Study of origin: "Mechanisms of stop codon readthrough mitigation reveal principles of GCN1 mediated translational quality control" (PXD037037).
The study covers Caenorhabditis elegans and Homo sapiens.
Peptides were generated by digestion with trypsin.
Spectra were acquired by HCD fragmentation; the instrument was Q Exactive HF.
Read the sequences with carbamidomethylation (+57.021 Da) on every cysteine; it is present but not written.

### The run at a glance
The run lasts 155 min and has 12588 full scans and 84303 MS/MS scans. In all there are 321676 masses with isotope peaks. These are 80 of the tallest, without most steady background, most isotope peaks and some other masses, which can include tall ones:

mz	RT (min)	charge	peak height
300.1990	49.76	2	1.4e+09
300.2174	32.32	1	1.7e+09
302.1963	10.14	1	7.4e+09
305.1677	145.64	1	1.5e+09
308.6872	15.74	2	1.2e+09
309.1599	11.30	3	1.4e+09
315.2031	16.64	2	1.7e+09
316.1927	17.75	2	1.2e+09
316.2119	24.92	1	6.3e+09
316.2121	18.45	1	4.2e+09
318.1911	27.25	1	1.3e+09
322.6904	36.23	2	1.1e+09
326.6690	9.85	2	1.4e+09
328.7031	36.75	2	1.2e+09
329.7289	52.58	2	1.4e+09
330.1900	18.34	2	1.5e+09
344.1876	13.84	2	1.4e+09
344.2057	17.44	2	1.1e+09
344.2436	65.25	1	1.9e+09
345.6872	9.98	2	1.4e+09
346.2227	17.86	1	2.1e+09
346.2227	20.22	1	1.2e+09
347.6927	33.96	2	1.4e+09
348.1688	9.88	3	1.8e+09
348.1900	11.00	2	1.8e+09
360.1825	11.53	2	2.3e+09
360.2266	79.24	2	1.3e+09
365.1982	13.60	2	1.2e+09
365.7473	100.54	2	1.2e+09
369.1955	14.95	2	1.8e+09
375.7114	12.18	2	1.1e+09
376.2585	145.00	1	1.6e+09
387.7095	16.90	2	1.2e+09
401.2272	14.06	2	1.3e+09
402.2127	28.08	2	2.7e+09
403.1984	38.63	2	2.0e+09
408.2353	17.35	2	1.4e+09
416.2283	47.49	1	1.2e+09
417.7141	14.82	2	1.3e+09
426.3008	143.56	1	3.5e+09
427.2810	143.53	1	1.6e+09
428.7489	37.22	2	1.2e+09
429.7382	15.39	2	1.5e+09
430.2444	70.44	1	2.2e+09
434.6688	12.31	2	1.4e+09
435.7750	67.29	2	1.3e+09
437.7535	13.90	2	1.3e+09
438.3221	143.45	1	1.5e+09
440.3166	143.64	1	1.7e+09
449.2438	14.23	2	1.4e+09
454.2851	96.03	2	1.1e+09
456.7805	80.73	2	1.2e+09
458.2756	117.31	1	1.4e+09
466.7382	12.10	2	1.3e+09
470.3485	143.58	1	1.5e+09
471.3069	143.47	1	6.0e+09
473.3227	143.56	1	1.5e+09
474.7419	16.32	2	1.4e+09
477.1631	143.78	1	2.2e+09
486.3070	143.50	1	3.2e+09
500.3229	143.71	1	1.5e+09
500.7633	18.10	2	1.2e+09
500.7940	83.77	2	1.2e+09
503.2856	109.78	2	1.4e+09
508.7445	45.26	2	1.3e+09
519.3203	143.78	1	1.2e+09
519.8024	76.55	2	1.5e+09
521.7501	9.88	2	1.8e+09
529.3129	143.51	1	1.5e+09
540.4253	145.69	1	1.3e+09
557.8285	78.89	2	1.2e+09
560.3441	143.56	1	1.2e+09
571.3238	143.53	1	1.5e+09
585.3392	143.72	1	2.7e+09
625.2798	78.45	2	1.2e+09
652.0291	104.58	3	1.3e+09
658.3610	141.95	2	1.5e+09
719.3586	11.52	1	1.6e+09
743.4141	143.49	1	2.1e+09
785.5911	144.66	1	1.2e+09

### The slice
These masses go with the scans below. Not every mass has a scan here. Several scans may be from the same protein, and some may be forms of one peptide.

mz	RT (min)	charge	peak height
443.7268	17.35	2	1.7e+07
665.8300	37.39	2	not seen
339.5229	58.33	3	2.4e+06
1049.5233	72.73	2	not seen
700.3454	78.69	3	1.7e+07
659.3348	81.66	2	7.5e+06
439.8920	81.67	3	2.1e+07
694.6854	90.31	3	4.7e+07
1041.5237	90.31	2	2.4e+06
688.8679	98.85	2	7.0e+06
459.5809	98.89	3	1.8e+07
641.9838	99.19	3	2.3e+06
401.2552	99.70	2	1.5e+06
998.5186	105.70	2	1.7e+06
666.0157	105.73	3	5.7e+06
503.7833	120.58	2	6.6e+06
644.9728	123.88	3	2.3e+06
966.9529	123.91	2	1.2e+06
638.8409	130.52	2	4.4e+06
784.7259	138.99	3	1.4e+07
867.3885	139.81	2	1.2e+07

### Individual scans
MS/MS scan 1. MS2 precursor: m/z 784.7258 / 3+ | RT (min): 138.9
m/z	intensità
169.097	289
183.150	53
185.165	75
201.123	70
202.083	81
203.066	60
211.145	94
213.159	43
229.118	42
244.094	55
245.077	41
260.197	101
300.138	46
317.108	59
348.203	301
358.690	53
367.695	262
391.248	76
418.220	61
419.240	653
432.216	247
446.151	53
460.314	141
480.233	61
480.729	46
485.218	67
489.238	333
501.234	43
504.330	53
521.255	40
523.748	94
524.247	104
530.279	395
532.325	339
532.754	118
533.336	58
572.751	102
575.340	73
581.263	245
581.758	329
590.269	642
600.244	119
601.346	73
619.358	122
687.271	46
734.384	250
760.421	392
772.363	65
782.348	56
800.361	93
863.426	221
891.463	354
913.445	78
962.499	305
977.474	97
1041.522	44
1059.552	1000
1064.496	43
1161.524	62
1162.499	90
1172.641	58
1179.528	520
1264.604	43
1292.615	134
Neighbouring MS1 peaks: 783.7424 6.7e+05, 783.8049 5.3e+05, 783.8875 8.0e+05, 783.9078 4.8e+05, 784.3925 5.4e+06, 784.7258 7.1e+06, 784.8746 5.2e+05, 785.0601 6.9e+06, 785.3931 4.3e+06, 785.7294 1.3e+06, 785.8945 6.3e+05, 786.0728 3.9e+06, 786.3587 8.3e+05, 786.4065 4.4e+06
Best hit: not identified

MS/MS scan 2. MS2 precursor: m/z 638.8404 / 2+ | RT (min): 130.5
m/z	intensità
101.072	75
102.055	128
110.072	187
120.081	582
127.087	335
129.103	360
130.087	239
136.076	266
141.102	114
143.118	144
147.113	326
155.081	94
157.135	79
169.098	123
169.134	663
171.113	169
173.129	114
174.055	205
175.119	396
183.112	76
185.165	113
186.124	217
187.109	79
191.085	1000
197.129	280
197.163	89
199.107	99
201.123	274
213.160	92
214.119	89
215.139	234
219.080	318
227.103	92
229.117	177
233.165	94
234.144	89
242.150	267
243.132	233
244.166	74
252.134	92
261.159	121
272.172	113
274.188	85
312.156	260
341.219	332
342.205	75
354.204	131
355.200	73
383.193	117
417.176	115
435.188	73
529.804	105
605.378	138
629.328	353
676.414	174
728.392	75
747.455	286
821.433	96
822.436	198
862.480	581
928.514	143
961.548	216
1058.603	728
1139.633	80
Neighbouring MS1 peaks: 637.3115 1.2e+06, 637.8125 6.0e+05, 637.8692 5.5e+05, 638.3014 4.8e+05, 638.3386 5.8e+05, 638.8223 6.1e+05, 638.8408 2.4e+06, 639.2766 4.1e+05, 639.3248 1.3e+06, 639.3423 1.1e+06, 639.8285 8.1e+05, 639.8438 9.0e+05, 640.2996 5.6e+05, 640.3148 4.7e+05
Best hit: M[Oxidation]APVDAAFAVLR
P(correct): 0.99
What each peak is: 191.085 (a2), 1058.603 (y10), 120.081 (imm(F)), 862.480 (y8), 175.119 (y1), 219.080 (b2), 747.455 (y7), 312.156 (int. PVD), 961.548 (y9), 676.414 (y6), 605.378 (y5), 383.193 (int. APVD), 529.804 (y10^2), 155.081 (b2-64), 252.134 (b3-64)

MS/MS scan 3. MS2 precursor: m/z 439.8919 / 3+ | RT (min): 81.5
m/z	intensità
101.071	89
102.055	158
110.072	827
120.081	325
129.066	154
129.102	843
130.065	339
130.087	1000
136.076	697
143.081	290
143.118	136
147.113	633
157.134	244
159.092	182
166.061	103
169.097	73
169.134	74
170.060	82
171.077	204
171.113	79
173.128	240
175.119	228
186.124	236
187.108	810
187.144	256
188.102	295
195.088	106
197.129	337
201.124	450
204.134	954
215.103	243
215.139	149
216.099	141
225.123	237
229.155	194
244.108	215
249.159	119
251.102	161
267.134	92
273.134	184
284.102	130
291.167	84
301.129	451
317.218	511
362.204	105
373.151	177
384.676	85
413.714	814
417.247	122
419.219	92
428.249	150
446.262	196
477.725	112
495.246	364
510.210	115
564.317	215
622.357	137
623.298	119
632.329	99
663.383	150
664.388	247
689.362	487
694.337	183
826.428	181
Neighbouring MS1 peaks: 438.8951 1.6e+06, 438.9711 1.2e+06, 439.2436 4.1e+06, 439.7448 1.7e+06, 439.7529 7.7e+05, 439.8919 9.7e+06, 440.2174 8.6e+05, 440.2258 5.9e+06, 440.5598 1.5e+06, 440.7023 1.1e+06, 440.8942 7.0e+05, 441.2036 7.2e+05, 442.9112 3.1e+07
Best hit: NTLYHGWELGK
P(correct): 0.99
What each peak is: 130.087 (y1-17), 204.134 (y2), 129.102 (y1-18), 110.072 (imm(H)), 413.714 (y7^2), 187.108 (y2-17), 136.076 (imm(Y)), 147.113 (y1), 317.218 (y3), 689.362 (y6), 301.129 (int. YH), 495.246 (y8^2), 197.129 (int. TL-18), 188.102 (a2), 187.144 (int. TL-28), 186.124 (y2-18), 244.108 (int. GW), 446.262 (y4), 273.134 (int. YH-28), 159.092 (imm(W)), 826.428 (y7), 373.151 (int. GWE), 102.055 (imm(E)), 428.249 (y4-18), 215.139 (int. TL), 216.099 (b2), 143.118 (int. LG-28), 510.210 (int. HGWE), 195.088 (int. HG), 171.113 (int. LG)

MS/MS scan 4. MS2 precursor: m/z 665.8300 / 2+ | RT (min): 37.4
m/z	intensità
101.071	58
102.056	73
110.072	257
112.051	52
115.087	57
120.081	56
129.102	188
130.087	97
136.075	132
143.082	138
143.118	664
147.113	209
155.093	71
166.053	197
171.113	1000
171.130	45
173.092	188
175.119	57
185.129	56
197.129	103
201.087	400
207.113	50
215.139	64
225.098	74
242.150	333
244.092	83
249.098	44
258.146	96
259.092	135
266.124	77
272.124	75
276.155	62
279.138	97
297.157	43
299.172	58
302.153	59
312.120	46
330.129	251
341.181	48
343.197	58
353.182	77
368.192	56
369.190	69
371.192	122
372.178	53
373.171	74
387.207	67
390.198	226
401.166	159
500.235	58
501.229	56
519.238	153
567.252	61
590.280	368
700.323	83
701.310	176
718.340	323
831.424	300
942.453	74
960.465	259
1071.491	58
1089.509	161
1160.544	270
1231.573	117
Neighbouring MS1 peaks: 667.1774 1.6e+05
Best hit: VAAEEIQAENEK
P(correct): 0.99
What each peak is: 171.113 (b2), 143.118 (a2), 201.087 (int. AE), 590.280 (y5), 242.150 (b3), 718.340 (y6), 831.424 (y7), 1160.544 (y10), 960.465 (y8), 330.129 (int. AEE), 390.198 (y3), 147.113 (y1), 173.092 (int. AE-28), 129.102 (y1-18), 701.310 (y6-17), 1089.509 (y9), 401.166 (int. AAEE), 519.238 (y4), 143.082 (int. AA), 259.092 (int. EE), 371.192 (b4), 1231.573 (y11), 130.087 (y1-17), 258.146 (y2-18), 700.323 (y6-18), 244.092 (int. EN), 353.182 (b4-18), 272.124 (int. AAE), 942.453 (y8-18), 373.171 (y3-17), 102.056 (imm(E)), 276.155 (y2), 343.197 (a4), 101.071 (imm(Q)), 500.235 (b5), 1071.491 (y9-18), 115.087 (int. AA-28), 501.229 (y4-18), 372.178 (int. EEI), 312.120 (int. AEE-18)

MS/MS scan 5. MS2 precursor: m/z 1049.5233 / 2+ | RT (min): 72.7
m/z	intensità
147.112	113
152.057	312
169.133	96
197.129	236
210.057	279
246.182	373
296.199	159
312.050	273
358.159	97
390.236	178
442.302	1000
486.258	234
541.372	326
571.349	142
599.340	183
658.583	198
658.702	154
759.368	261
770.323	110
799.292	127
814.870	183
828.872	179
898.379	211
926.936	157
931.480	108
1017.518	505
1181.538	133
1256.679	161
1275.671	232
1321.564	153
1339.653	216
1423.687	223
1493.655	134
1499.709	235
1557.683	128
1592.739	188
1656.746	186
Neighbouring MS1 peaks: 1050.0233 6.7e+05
Best hit: KLEDICPSTHNM[Oxidation]DVPVVK
P(correct): 0.90
What each peak is: 442.302 (y4), 1017.518 (p-64^2), 246.182 (y2), 541.372 (y5), 759.368 (b6), 197.129 (int. VP), 1499.709 (y13), 486.258 (b4), 1275.671 (y12-64), 1339.653 (y12), 1592.739 (b14-64), 1656.746 (b14), 599.340 (b5), 828.872 (b14^2), 296.199 (int. VPV), 926.936 (b16^2), 571.349 (a5), 1557.683 (b13), 147.112 (y1), 770.323 (b13-18^2), 358.159 (int. LED), 169.133 (int. VP-28)

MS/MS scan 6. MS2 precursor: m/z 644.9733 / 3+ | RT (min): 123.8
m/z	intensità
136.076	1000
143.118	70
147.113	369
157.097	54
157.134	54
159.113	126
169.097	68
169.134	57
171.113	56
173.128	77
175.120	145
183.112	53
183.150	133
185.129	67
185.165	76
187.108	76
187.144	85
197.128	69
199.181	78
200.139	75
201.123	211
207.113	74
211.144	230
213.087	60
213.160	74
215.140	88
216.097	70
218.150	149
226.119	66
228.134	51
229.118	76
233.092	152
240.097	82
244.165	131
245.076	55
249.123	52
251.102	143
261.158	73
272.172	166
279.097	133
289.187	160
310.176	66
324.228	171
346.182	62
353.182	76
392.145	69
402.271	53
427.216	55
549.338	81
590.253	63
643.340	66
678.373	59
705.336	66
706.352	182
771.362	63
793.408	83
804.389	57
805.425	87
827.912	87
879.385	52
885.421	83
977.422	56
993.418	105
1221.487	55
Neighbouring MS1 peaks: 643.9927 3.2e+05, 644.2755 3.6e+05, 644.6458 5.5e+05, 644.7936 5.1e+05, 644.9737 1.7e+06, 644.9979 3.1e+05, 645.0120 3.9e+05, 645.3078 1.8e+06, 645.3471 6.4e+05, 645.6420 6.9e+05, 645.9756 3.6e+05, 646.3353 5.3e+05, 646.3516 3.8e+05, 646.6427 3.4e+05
Best hit: YDLDRSENFDEFLAAK
P(correct): 0.99
What each peak is: 136.076 (imm(Y)), 147.113 (y1), 201.123 (y2-17), 289.187 (y3), 218.150 (y2), 251.102 (a2), 279.097 (b2), 993.418 (b8), 827.912 (y14^2), 885.421 (y15^2), 793.408 (y7), 549.338 (y5), 229.118 (int. DL), 200.139 (y2-18), 261.158 (int. FL), 392.145 (int. FDE), 185.129 (int. LA), 705.336 (y12-17^2), 771.362 (y13^2), 245.076 (int. DE), 157.134 (int. LA-28), 402.271 (y4), 879.385 (b7)

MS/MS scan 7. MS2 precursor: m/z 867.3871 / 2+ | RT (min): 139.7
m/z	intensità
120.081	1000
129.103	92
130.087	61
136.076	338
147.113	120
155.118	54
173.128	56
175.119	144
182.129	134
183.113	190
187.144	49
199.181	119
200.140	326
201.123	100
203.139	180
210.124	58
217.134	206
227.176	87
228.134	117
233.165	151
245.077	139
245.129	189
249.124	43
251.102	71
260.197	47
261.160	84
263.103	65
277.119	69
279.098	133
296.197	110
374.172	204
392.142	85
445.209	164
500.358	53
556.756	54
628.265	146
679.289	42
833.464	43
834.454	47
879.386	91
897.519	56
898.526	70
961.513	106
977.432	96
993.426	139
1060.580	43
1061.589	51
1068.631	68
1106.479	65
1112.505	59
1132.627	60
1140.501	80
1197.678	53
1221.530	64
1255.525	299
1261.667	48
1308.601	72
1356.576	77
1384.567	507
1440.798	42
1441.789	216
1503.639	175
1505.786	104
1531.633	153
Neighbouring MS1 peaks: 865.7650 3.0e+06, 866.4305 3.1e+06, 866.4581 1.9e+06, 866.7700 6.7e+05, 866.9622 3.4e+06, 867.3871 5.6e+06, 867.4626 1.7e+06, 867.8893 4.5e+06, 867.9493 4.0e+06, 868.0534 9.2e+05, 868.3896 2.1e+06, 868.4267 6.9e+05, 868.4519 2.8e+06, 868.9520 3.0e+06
Against scan 6, the neutral mass is about 199.14 Da lighter. Recurring here: scan 6's b2, b7 and b8.
Best hit: YDLDRSENFDEFLA
P(correct): 0.99
What each peak is: 120.081 (imm(F)), 1384.567 (b11), 136.076 (imm(Y)), 1255.525 (b10), 374.172 (b3-18), 203.139 (y2), 1503.639 (a12), 1531.633 (b12), 233.165 (int. FL-28), 628.265 (b10^2), 993.426 (b8), 245.077 (int. DE), 279.098 (b2), 879.386 (b7), 392.142 (int. FDE), 261.160 (int. FL), 1140.501 (b9), 1356.576 (a11), 251.102 (a2), 277.119 (int. EF), 263.103 (int. FD), 1112.505 (a9), 249.124 (int. EF-28)

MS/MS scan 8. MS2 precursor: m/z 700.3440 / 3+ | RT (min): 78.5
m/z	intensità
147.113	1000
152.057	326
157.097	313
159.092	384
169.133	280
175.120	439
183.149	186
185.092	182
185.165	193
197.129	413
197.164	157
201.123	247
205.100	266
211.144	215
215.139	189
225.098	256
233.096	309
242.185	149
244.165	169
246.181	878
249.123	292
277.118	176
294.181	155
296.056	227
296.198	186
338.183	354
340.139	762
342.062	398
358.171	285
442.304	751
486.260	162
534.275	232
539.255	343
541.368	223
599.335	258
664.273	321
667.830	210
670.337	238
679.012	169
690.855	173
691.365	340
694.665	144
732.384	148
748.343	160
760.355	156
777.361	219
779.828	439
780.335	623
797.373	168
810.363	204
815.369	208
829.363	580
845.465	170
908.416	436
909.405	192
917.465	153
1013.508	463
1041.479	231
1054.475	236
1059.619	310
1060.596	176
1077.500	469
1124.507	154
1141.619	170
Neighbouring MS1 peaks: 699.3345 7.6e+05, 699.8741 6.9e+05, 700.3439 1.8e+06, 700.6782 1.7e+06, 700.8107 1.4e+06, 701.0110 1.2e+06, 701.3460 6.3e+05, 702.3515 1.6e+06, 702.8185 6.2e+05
Best hit: unidentified

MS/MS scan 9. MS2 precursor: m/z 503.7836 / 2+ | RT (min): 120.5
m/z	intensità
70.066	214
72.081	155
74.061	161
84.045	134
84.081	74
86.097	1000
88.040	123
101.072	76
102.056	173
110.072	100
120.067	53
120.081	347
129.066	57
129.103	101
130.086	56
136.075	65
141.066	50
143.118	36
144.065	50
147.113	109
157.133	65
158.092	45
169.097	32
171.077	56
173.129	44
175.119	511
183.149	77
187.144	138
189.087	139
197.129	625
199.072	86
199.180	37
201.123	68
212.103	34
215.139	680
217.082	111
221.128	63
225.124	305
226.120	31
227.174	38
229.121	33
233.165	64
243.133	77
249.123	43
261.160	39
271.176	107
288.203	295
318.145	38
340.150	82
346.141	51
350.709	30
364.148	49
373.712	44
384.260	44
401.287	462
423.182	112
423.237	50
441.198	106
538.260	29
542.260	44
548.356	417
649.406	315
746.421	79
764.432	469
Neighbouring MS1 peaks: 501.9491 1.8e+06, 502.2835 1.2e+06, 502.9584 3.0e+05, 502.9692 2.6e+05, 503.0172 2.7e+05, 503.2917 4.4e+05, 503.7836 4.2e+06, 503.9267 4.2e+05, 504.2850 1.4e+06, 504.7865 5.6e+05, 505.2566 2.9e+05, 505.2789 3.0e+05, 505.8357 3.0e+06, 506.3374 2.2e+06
Best hit: ELDTFLLR
P(correct): 0.99
What each peak is: 86.097 (imm(L/I)), 215.139 (a2), 175.119 (y1), 764.432 (y6), 401.287 (y3), 548.356 (y4), 120.081 (imm(F)), 649.406 (y5), 225.124 (b2-18), 288.203 (y2), 102.056 (a1), 74.061 (imm(T)), 189.087 (int. DT-28), 84.045 (imm(E-18)), 88.040 (imm(D)), 217.082 (int. DT), 271.176 (y2-17), 441.198 (b4-18), 199.072 (int. DT-18), 340.150 (b3-18), 746.421 (y6-18), 243.133 (b2), 201.123 (int. LD-28), 233.165 (int. FL-28), 221.128 (int. TF-28), 346.141 (int. DTF-18), 364.148 (int. DTF), 158.092 (y1-17), 384.260 (y3-17), 373.712 (y6-18^2), 249.123 (int. TF), 261.160 (int. FL), 227.174 (int. LL), 199.180 (int. LL-28), 229.121 (int. LD)

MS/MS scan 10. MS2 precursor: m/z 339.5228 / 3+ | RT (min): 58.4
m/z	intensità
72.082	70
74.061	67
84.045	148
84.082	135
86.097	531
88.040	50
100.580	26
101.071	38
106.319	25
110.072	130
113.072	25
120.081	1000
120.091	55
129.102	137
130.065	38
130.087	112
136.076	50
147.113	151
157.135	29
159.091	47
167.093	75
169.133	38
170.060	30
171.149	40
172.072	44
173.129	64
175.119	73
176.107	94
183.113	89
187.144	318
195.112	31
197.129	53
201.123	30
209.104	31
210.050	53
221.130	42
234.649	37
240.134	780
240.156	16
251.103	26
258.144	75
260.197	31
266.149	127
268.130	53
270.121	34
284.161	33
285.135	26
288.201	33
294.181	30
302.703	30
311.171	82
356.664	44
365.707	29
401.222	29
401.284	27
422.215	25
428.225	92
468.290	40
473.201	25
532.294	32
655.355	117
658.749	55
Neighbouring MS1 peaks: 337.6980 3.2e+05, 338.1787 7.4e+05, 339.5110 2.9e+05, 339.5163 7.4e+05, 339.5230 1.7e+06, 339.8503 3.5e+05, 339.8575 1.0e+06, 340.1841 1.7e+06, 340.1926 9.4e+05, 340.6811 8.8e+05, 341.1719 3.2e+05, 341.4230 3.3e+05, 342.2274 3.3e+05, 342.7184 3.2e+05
Best hit: no peptide assigned

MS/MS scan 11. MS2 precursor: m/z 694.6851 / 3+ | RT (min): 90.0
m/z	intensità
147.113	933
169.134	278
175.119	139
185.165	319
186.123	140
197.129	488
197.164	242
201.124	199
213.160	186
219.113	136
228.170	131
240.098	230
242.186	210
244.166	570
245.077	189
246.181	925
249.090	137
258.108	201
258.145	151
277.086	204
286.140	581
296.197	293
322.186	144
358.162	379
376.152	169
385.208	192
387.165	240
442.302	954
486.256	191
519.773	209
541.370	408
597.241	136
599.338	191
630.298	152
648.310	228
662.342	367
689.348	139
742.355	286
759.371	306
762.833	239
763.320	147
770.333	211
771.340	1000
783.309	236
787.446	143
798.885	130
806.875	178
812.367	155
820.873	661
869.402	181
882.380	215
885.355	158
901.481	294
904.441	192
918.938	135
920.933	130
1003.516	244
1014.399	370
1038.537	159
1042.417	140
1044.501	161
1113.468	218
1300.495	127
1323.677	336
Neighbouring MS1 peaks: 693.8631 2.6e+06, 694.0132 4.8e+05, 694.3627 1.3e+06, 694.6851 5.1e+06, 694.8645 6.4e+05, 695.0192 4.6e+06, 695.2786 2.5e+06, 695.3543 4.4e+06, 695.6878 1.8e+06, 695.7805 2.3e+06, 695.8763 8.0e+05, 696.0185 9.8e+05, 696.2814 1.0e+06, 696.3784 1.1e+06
Against scan 5, the neutral mass is about 16.00 Da lighter. Shared peaks include that scan's b4, b5, b6, y1, y2, y4 and y5. Shifted by that mass, divided by the ion's charge: scan 5's b14^2 to 820.873, b16^2 to 918.938, y12 to 1323.677.
Best hit: KLEDICPSTHNMDVPVVK
P(correct): 0.99
What each peak is: 771.340 (b13^2), 442.302 (y4), 147.113 (y1), 246.181 (y2), 820.873 (b14^2), 286.140 (int. PST), 197.129 (int. VP), 541.370 (y5), 358.162 (int. LED), 662.342 (y12^2), 1323.677 (y12), 759.371 (b6), 901.481 (y8), 296.197 (int. VPV), 742.355 (y13^2), 169.134 (int. VP-28), 762.833 (b13-17^2), 648.310 (b11^2), 242.186 (b2), 519.773 (y9^2), 486.256 (b4), 599.338 (b5), 245.077 (int. ED), 869.402 (b15^2), 1044.501 (b9), 1038.537 (y9), 812.367 (b14-17^2), 787.446 (y7), 918.938 (b16^2), 228.170 (y2-18), 920.933 (y16^2)
Probably mixed in: M[Oxidation]EVEDGMMEFR, charge 2, m/z 695.28; its peaks: 175.119 (y1), 277.086 (b2), 322.186 (y2), 376.152 (b3), 770.333 (y6), 885.355 (y7), 1014.399 (y8), 1113.468 (y9)

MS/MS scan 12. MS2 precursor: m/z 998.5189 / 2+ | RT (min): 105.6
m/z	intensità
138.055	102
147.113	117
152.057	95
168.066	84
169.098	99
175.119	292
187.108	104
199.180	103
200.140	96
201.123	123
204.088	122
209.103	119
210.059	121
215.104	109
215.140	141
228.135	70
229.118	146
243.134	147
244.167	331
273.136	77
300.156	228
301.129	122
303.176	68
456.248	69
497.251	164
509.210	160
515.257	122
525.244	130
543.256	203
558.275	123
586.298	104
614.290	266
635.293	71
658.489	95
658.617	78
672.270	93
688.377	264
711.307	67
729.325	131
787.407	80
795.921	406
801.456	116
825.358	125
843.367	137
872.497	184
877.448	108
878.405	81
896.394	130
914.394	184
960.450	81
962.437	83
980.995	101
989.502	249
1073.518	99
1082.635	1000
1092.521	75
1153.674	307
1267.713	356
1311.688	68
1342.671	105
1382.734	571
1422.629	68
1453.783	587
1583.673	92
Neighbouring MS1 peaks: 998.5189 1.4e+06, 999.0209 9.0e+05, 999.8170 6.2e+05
Best hit: ELYHADNAPIAISNAIQR
P(correct): 0.99
What each peak is: 1082.635 (y10), 1453.783 (y14), 1382.734 (y13), 795.921 (y15^2), 1267.713 (y12), 1153.674 (y11), 175.119 (y1), 614.290 (b5), 688.377 (y6), 989.502 (p-18^2), 543.256 (b4), 872.497 (y8), 914.394 (b8), 243.134 (b2), 215.140 (a2), 843.367 (b7), 729.325 (b6), 525.244 (b4-18), 896.394 (b8-18), 825.358 (b7-18), 201.123 (int. IS), 301.129 (int. YH), 209.103 (int. HA), 801.456 (y7), 877.448 (y16^2), 586.298 (a5), 169.098 (int. AP), 787.407 (y15-17^2), 273.136 (int. YH-28), 303.176 (y2), 711.307 (b6-18)

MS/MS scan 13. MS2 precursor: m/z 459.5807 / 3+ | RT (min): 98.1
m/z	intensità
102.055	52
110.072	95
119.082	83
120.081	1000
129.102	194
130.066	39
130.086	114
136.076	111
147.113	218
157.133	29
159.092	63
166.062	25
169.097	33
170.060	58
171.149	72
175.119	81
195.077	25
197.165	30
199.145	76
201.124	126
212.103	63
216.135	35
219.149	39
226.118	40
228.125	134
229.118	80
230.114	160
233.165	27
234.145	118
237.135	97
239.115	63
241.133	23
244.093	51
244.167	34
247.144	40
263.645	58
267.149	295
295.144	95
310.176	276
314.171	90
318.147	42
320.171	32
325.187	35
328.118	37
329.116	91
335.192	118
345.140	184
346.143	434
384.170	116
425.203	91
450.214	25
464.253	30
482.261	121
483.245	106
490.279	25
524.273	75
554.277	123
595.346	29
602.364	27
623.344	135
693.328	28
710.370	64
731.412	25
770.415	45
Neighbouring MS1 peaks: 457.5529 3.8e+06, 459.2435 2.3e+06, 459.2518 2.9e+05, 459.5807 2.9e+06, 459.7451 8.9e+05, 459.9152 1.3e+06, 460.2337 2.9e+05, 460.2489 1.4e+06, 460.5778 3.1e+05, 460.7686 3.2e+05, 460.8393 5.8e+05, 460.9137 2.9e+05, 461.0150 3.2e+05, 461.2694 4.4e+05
Best hit: VHM[Oxidation]VAIDIFTSK
P(correct): 0.99
What each peak is: 120.081 (imm(F)), 147.113 (y1), 129.102 (y1-18), 554.277 (b5), 482.261 (y4), 234.145 (y2), 335.192 (y3), 384.170 (b3), 130.086 (y1-17), 483.245 (b4), 237.135 (b2), 110.072 (imm(H)), 710.370 (y6), 318.147 (int. M[Oxidation]VA), 216.135 (y2-18), 320.171 (b3-64), 464.253 (y4-18), 595.346 (y5), 490.279 (b5-64)

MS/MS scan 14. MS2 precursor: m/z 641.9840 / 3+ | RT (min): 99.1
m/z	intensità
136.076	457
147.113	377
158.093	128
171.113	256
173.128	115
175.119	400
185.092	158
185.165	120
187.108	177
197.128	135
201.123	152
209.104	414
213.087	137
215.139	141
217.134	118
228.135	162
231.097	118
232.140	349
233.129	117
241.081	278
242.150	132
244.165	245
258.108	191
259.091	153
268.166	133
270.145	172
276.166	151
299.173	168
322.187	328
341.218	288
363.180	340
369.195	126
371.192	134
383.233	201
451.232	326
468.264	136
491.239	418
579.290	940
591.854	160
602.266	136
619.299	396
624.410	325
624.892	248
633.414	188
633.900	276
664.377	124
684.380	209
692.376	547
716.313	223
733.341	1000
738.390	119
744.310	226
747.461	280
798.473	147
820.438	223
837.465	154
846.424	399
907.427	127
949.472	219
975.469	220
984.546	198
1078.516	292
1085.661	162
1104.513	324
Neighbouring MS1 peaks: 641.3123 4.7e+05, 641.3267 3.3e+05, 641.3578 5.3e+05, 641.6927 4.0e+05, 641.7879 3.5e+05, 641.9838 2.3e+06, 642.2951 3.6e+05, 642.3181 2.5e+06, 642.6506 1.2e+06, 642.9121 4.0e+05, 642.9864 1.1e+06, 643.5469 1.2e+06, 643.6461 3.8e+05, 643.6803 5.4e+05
Best hit: AHLEQIQEEINQQMGR
P(correct): 0.99
What each peak is: 733.341 (y6), 579.290 (b5), 692.376 (b6), 491.239 (y4), 209.104 (b2), 175.119 (y1), 846.424 (y7), 619.299 (y5), 232.140 (y2), 363.180 (y3), 322.187 (b3), 451.232 (b4), 1104.513 (y9), 1078.516 (b9), 241.081 (int. EE-18), 716.313 (y6-17), 820.438 (b7), 975.469 (y8), 949.472 (b8), 258.108 (int. EQ), 228.135 (int. IN), 259.091 (int. EE), 602.266 (y5-17), 371.192 (int. LEQ), 242.150 (int. QI), 158.093 (y1-17), 664.377 (a6), 231.097 (int. EE-28)

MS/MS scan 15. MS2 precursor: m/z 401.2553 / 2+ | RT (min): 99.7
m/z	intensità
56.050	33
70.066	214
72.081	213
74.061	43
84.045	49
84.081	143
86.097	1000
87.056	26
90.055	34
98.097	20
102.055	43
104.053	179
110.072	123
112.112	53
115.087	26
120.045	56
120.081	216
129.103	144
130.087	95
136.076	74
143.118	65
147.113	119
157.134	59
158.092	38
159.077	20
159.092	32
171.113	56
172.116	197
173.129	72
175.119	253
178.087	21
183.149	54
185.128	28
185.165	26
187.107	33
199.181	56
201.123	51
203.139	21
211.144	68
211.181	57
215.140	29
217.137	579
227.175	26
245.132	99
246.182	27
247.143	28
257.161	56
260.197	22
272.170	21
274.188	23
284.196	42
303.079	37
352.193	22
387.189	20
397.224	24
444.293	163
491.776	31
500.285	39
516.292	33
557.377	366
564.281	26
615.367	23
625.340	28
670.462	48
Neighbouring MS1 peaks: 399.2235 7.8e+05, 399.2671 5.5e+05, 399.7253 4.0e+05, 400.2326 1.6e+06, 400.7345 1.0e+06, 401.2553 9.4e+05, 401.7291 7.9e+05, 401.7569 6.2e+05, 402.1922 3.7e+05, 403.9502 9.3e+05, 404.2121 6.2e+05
Best hit: MILGIVR
P(correct): 0.98
What each peak is: 86.097 (imm(L/I)), 217.137 (a2), 557.377 (y5), 175.119 (y1), 72.081 (imm(V)), 104.053 (imm(M)), 444.293 (y4), 245.132 (b2), 143.118 (int. LG-28), 171.113 (int. LG), 257.161 (y2-17), 199.181 (int. IL-28), 670.462 (y6), 284.196 (int. ILG), 158.092 (y1-17), 227.175 (int. IL), 397.224 (b4-18), 274.188 (y2)

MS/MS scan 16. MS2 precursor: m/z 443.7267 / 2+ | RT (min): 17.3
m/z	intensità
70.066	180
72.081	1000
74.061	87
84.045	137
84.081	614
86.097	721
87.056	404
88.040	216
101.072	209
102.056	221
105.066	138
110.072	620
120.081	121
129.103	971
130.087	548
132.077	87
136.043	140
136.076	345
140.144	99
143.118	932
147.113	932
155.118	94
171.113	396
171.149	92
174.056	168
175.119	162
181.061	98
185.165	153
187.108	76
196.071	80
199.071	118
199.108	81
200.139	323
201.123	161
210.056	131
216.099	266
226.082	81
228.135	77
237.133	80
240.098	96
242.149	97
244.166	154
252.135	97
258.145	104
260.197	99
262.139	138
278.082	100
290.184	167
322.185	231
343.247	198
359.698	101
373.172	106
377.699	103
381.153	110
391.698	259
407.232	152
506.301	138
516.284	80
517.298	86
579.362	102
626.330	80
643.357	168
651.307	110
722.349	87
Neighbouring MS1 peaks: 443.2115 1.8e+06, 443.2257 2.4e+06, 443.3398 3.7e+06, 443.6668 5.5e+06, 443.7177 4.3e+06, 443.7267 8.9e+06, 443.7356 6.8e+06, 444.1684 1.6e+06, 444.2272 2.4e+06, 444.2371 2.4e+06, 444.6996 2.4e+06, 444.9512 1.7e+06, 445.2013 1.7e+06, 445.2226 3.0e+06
Best hit: NEHVM[Oxidation]IK
P(correct): 0.99
What each peak is: 72.081 (imm(V)), 129.103 (y1-18), 147.113 (y1), 86.097 (imm(L/I)), 110.072 (imm(H)), 84.081 (imm(K-17)), 130.087 (y1-17), 87.056 (a1), 216.099 (a2), 322.185 (y5^2), 102.056 (imm(E)), 643.357 (y5), 290.184 (y5-64^2), 407.232 (y3), 506.301 (y4), 84.045 (imm(E-18)), 381.153 (b3), 377.699 (y6-18^2), 579.362 (y5-64), 260.197 (y2), 226.082 (b2-18), 626.330 (y5-17)

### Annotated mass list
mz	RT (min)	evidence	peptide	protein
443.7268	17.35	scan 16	NEHVM[Oxidation]IK	iff-2
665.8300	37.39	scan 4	VAAEEIQAENEK	let-504
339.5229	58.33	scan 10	unknown	-
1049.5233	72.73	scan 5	KLEDICPSTHNM[Oxidation]DVPVVK	iff-2 (or a close relative)
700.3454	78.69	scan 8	unknown	-
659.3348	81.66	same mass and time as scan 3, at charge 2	NTLYHGWELGK	lbp-3
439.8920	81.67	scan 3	NTLYHGWELGK	lbp-3
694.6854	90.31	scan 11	KLEDICPSTHNMDVPVVK	iff-2 (or a close relative)
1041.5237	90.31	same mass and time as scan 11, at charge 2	KLEDICPSTHNMDVPVVK	iff-2 (or a close relative)
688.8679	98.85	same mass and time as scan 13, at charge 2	VHM[Oxidation]VAIDIFTSK	iff-2
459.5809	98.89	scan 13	VHM[Oxidation]VAIDIFTSK	iff-2
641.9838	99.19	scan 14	AHLEQIQEEINQQMGR	C24H12.4
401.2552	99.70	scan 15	MILGIVR	mcm-7
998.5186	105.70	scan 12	ELYHADNAPIAISNAIQR	mcm-7
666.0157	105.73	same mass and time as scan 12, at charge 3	ELYHADNAPIAISNAIQR	mcm-7
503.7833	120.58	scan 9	ELDTFLLR	C24H12.4
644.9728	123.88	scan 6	YDLDRSENFDEFLAAK	lbp-3
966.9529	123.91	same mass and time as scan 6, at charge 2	YDLDRSENFDEFLAAK	lbp-3
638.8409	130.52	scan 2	M[Oxidation]APVDAAFAVLR	mcm-7
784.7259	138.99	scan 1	unknown	-
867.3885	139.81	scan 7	YDLDRSENFDEFLA	lbp-3

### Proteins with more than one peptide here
- Scans 2, 12 and 15: 3 peptides of DNA replication licensing factor MCM7 (mcm-7, O16297). These scans cover residues 615-621 and 665-694 of its 730 residues.
- Scans 3, 6 and 7: 3 peptides of Fatty acid-binding protein homolog 3 (lbp-3, Q20222). These scans cover residues 31-46 and 84-94 of its 165 residues.
- Scans 5, 11, 13 and 16: 3 peptides of Eukaryotic translation initiation factor 5A-2 (iff-2, Q20751). These scans cover residues 32-38 and 60-89 of its 161 residues. 1 of the peptides could also come from a close relative.
- Scans 9 and 14: 2 peptides of RNA helicase (C24H12.4, O17157). These scans cover residues 485-500 and 512-519 of its 634 residues.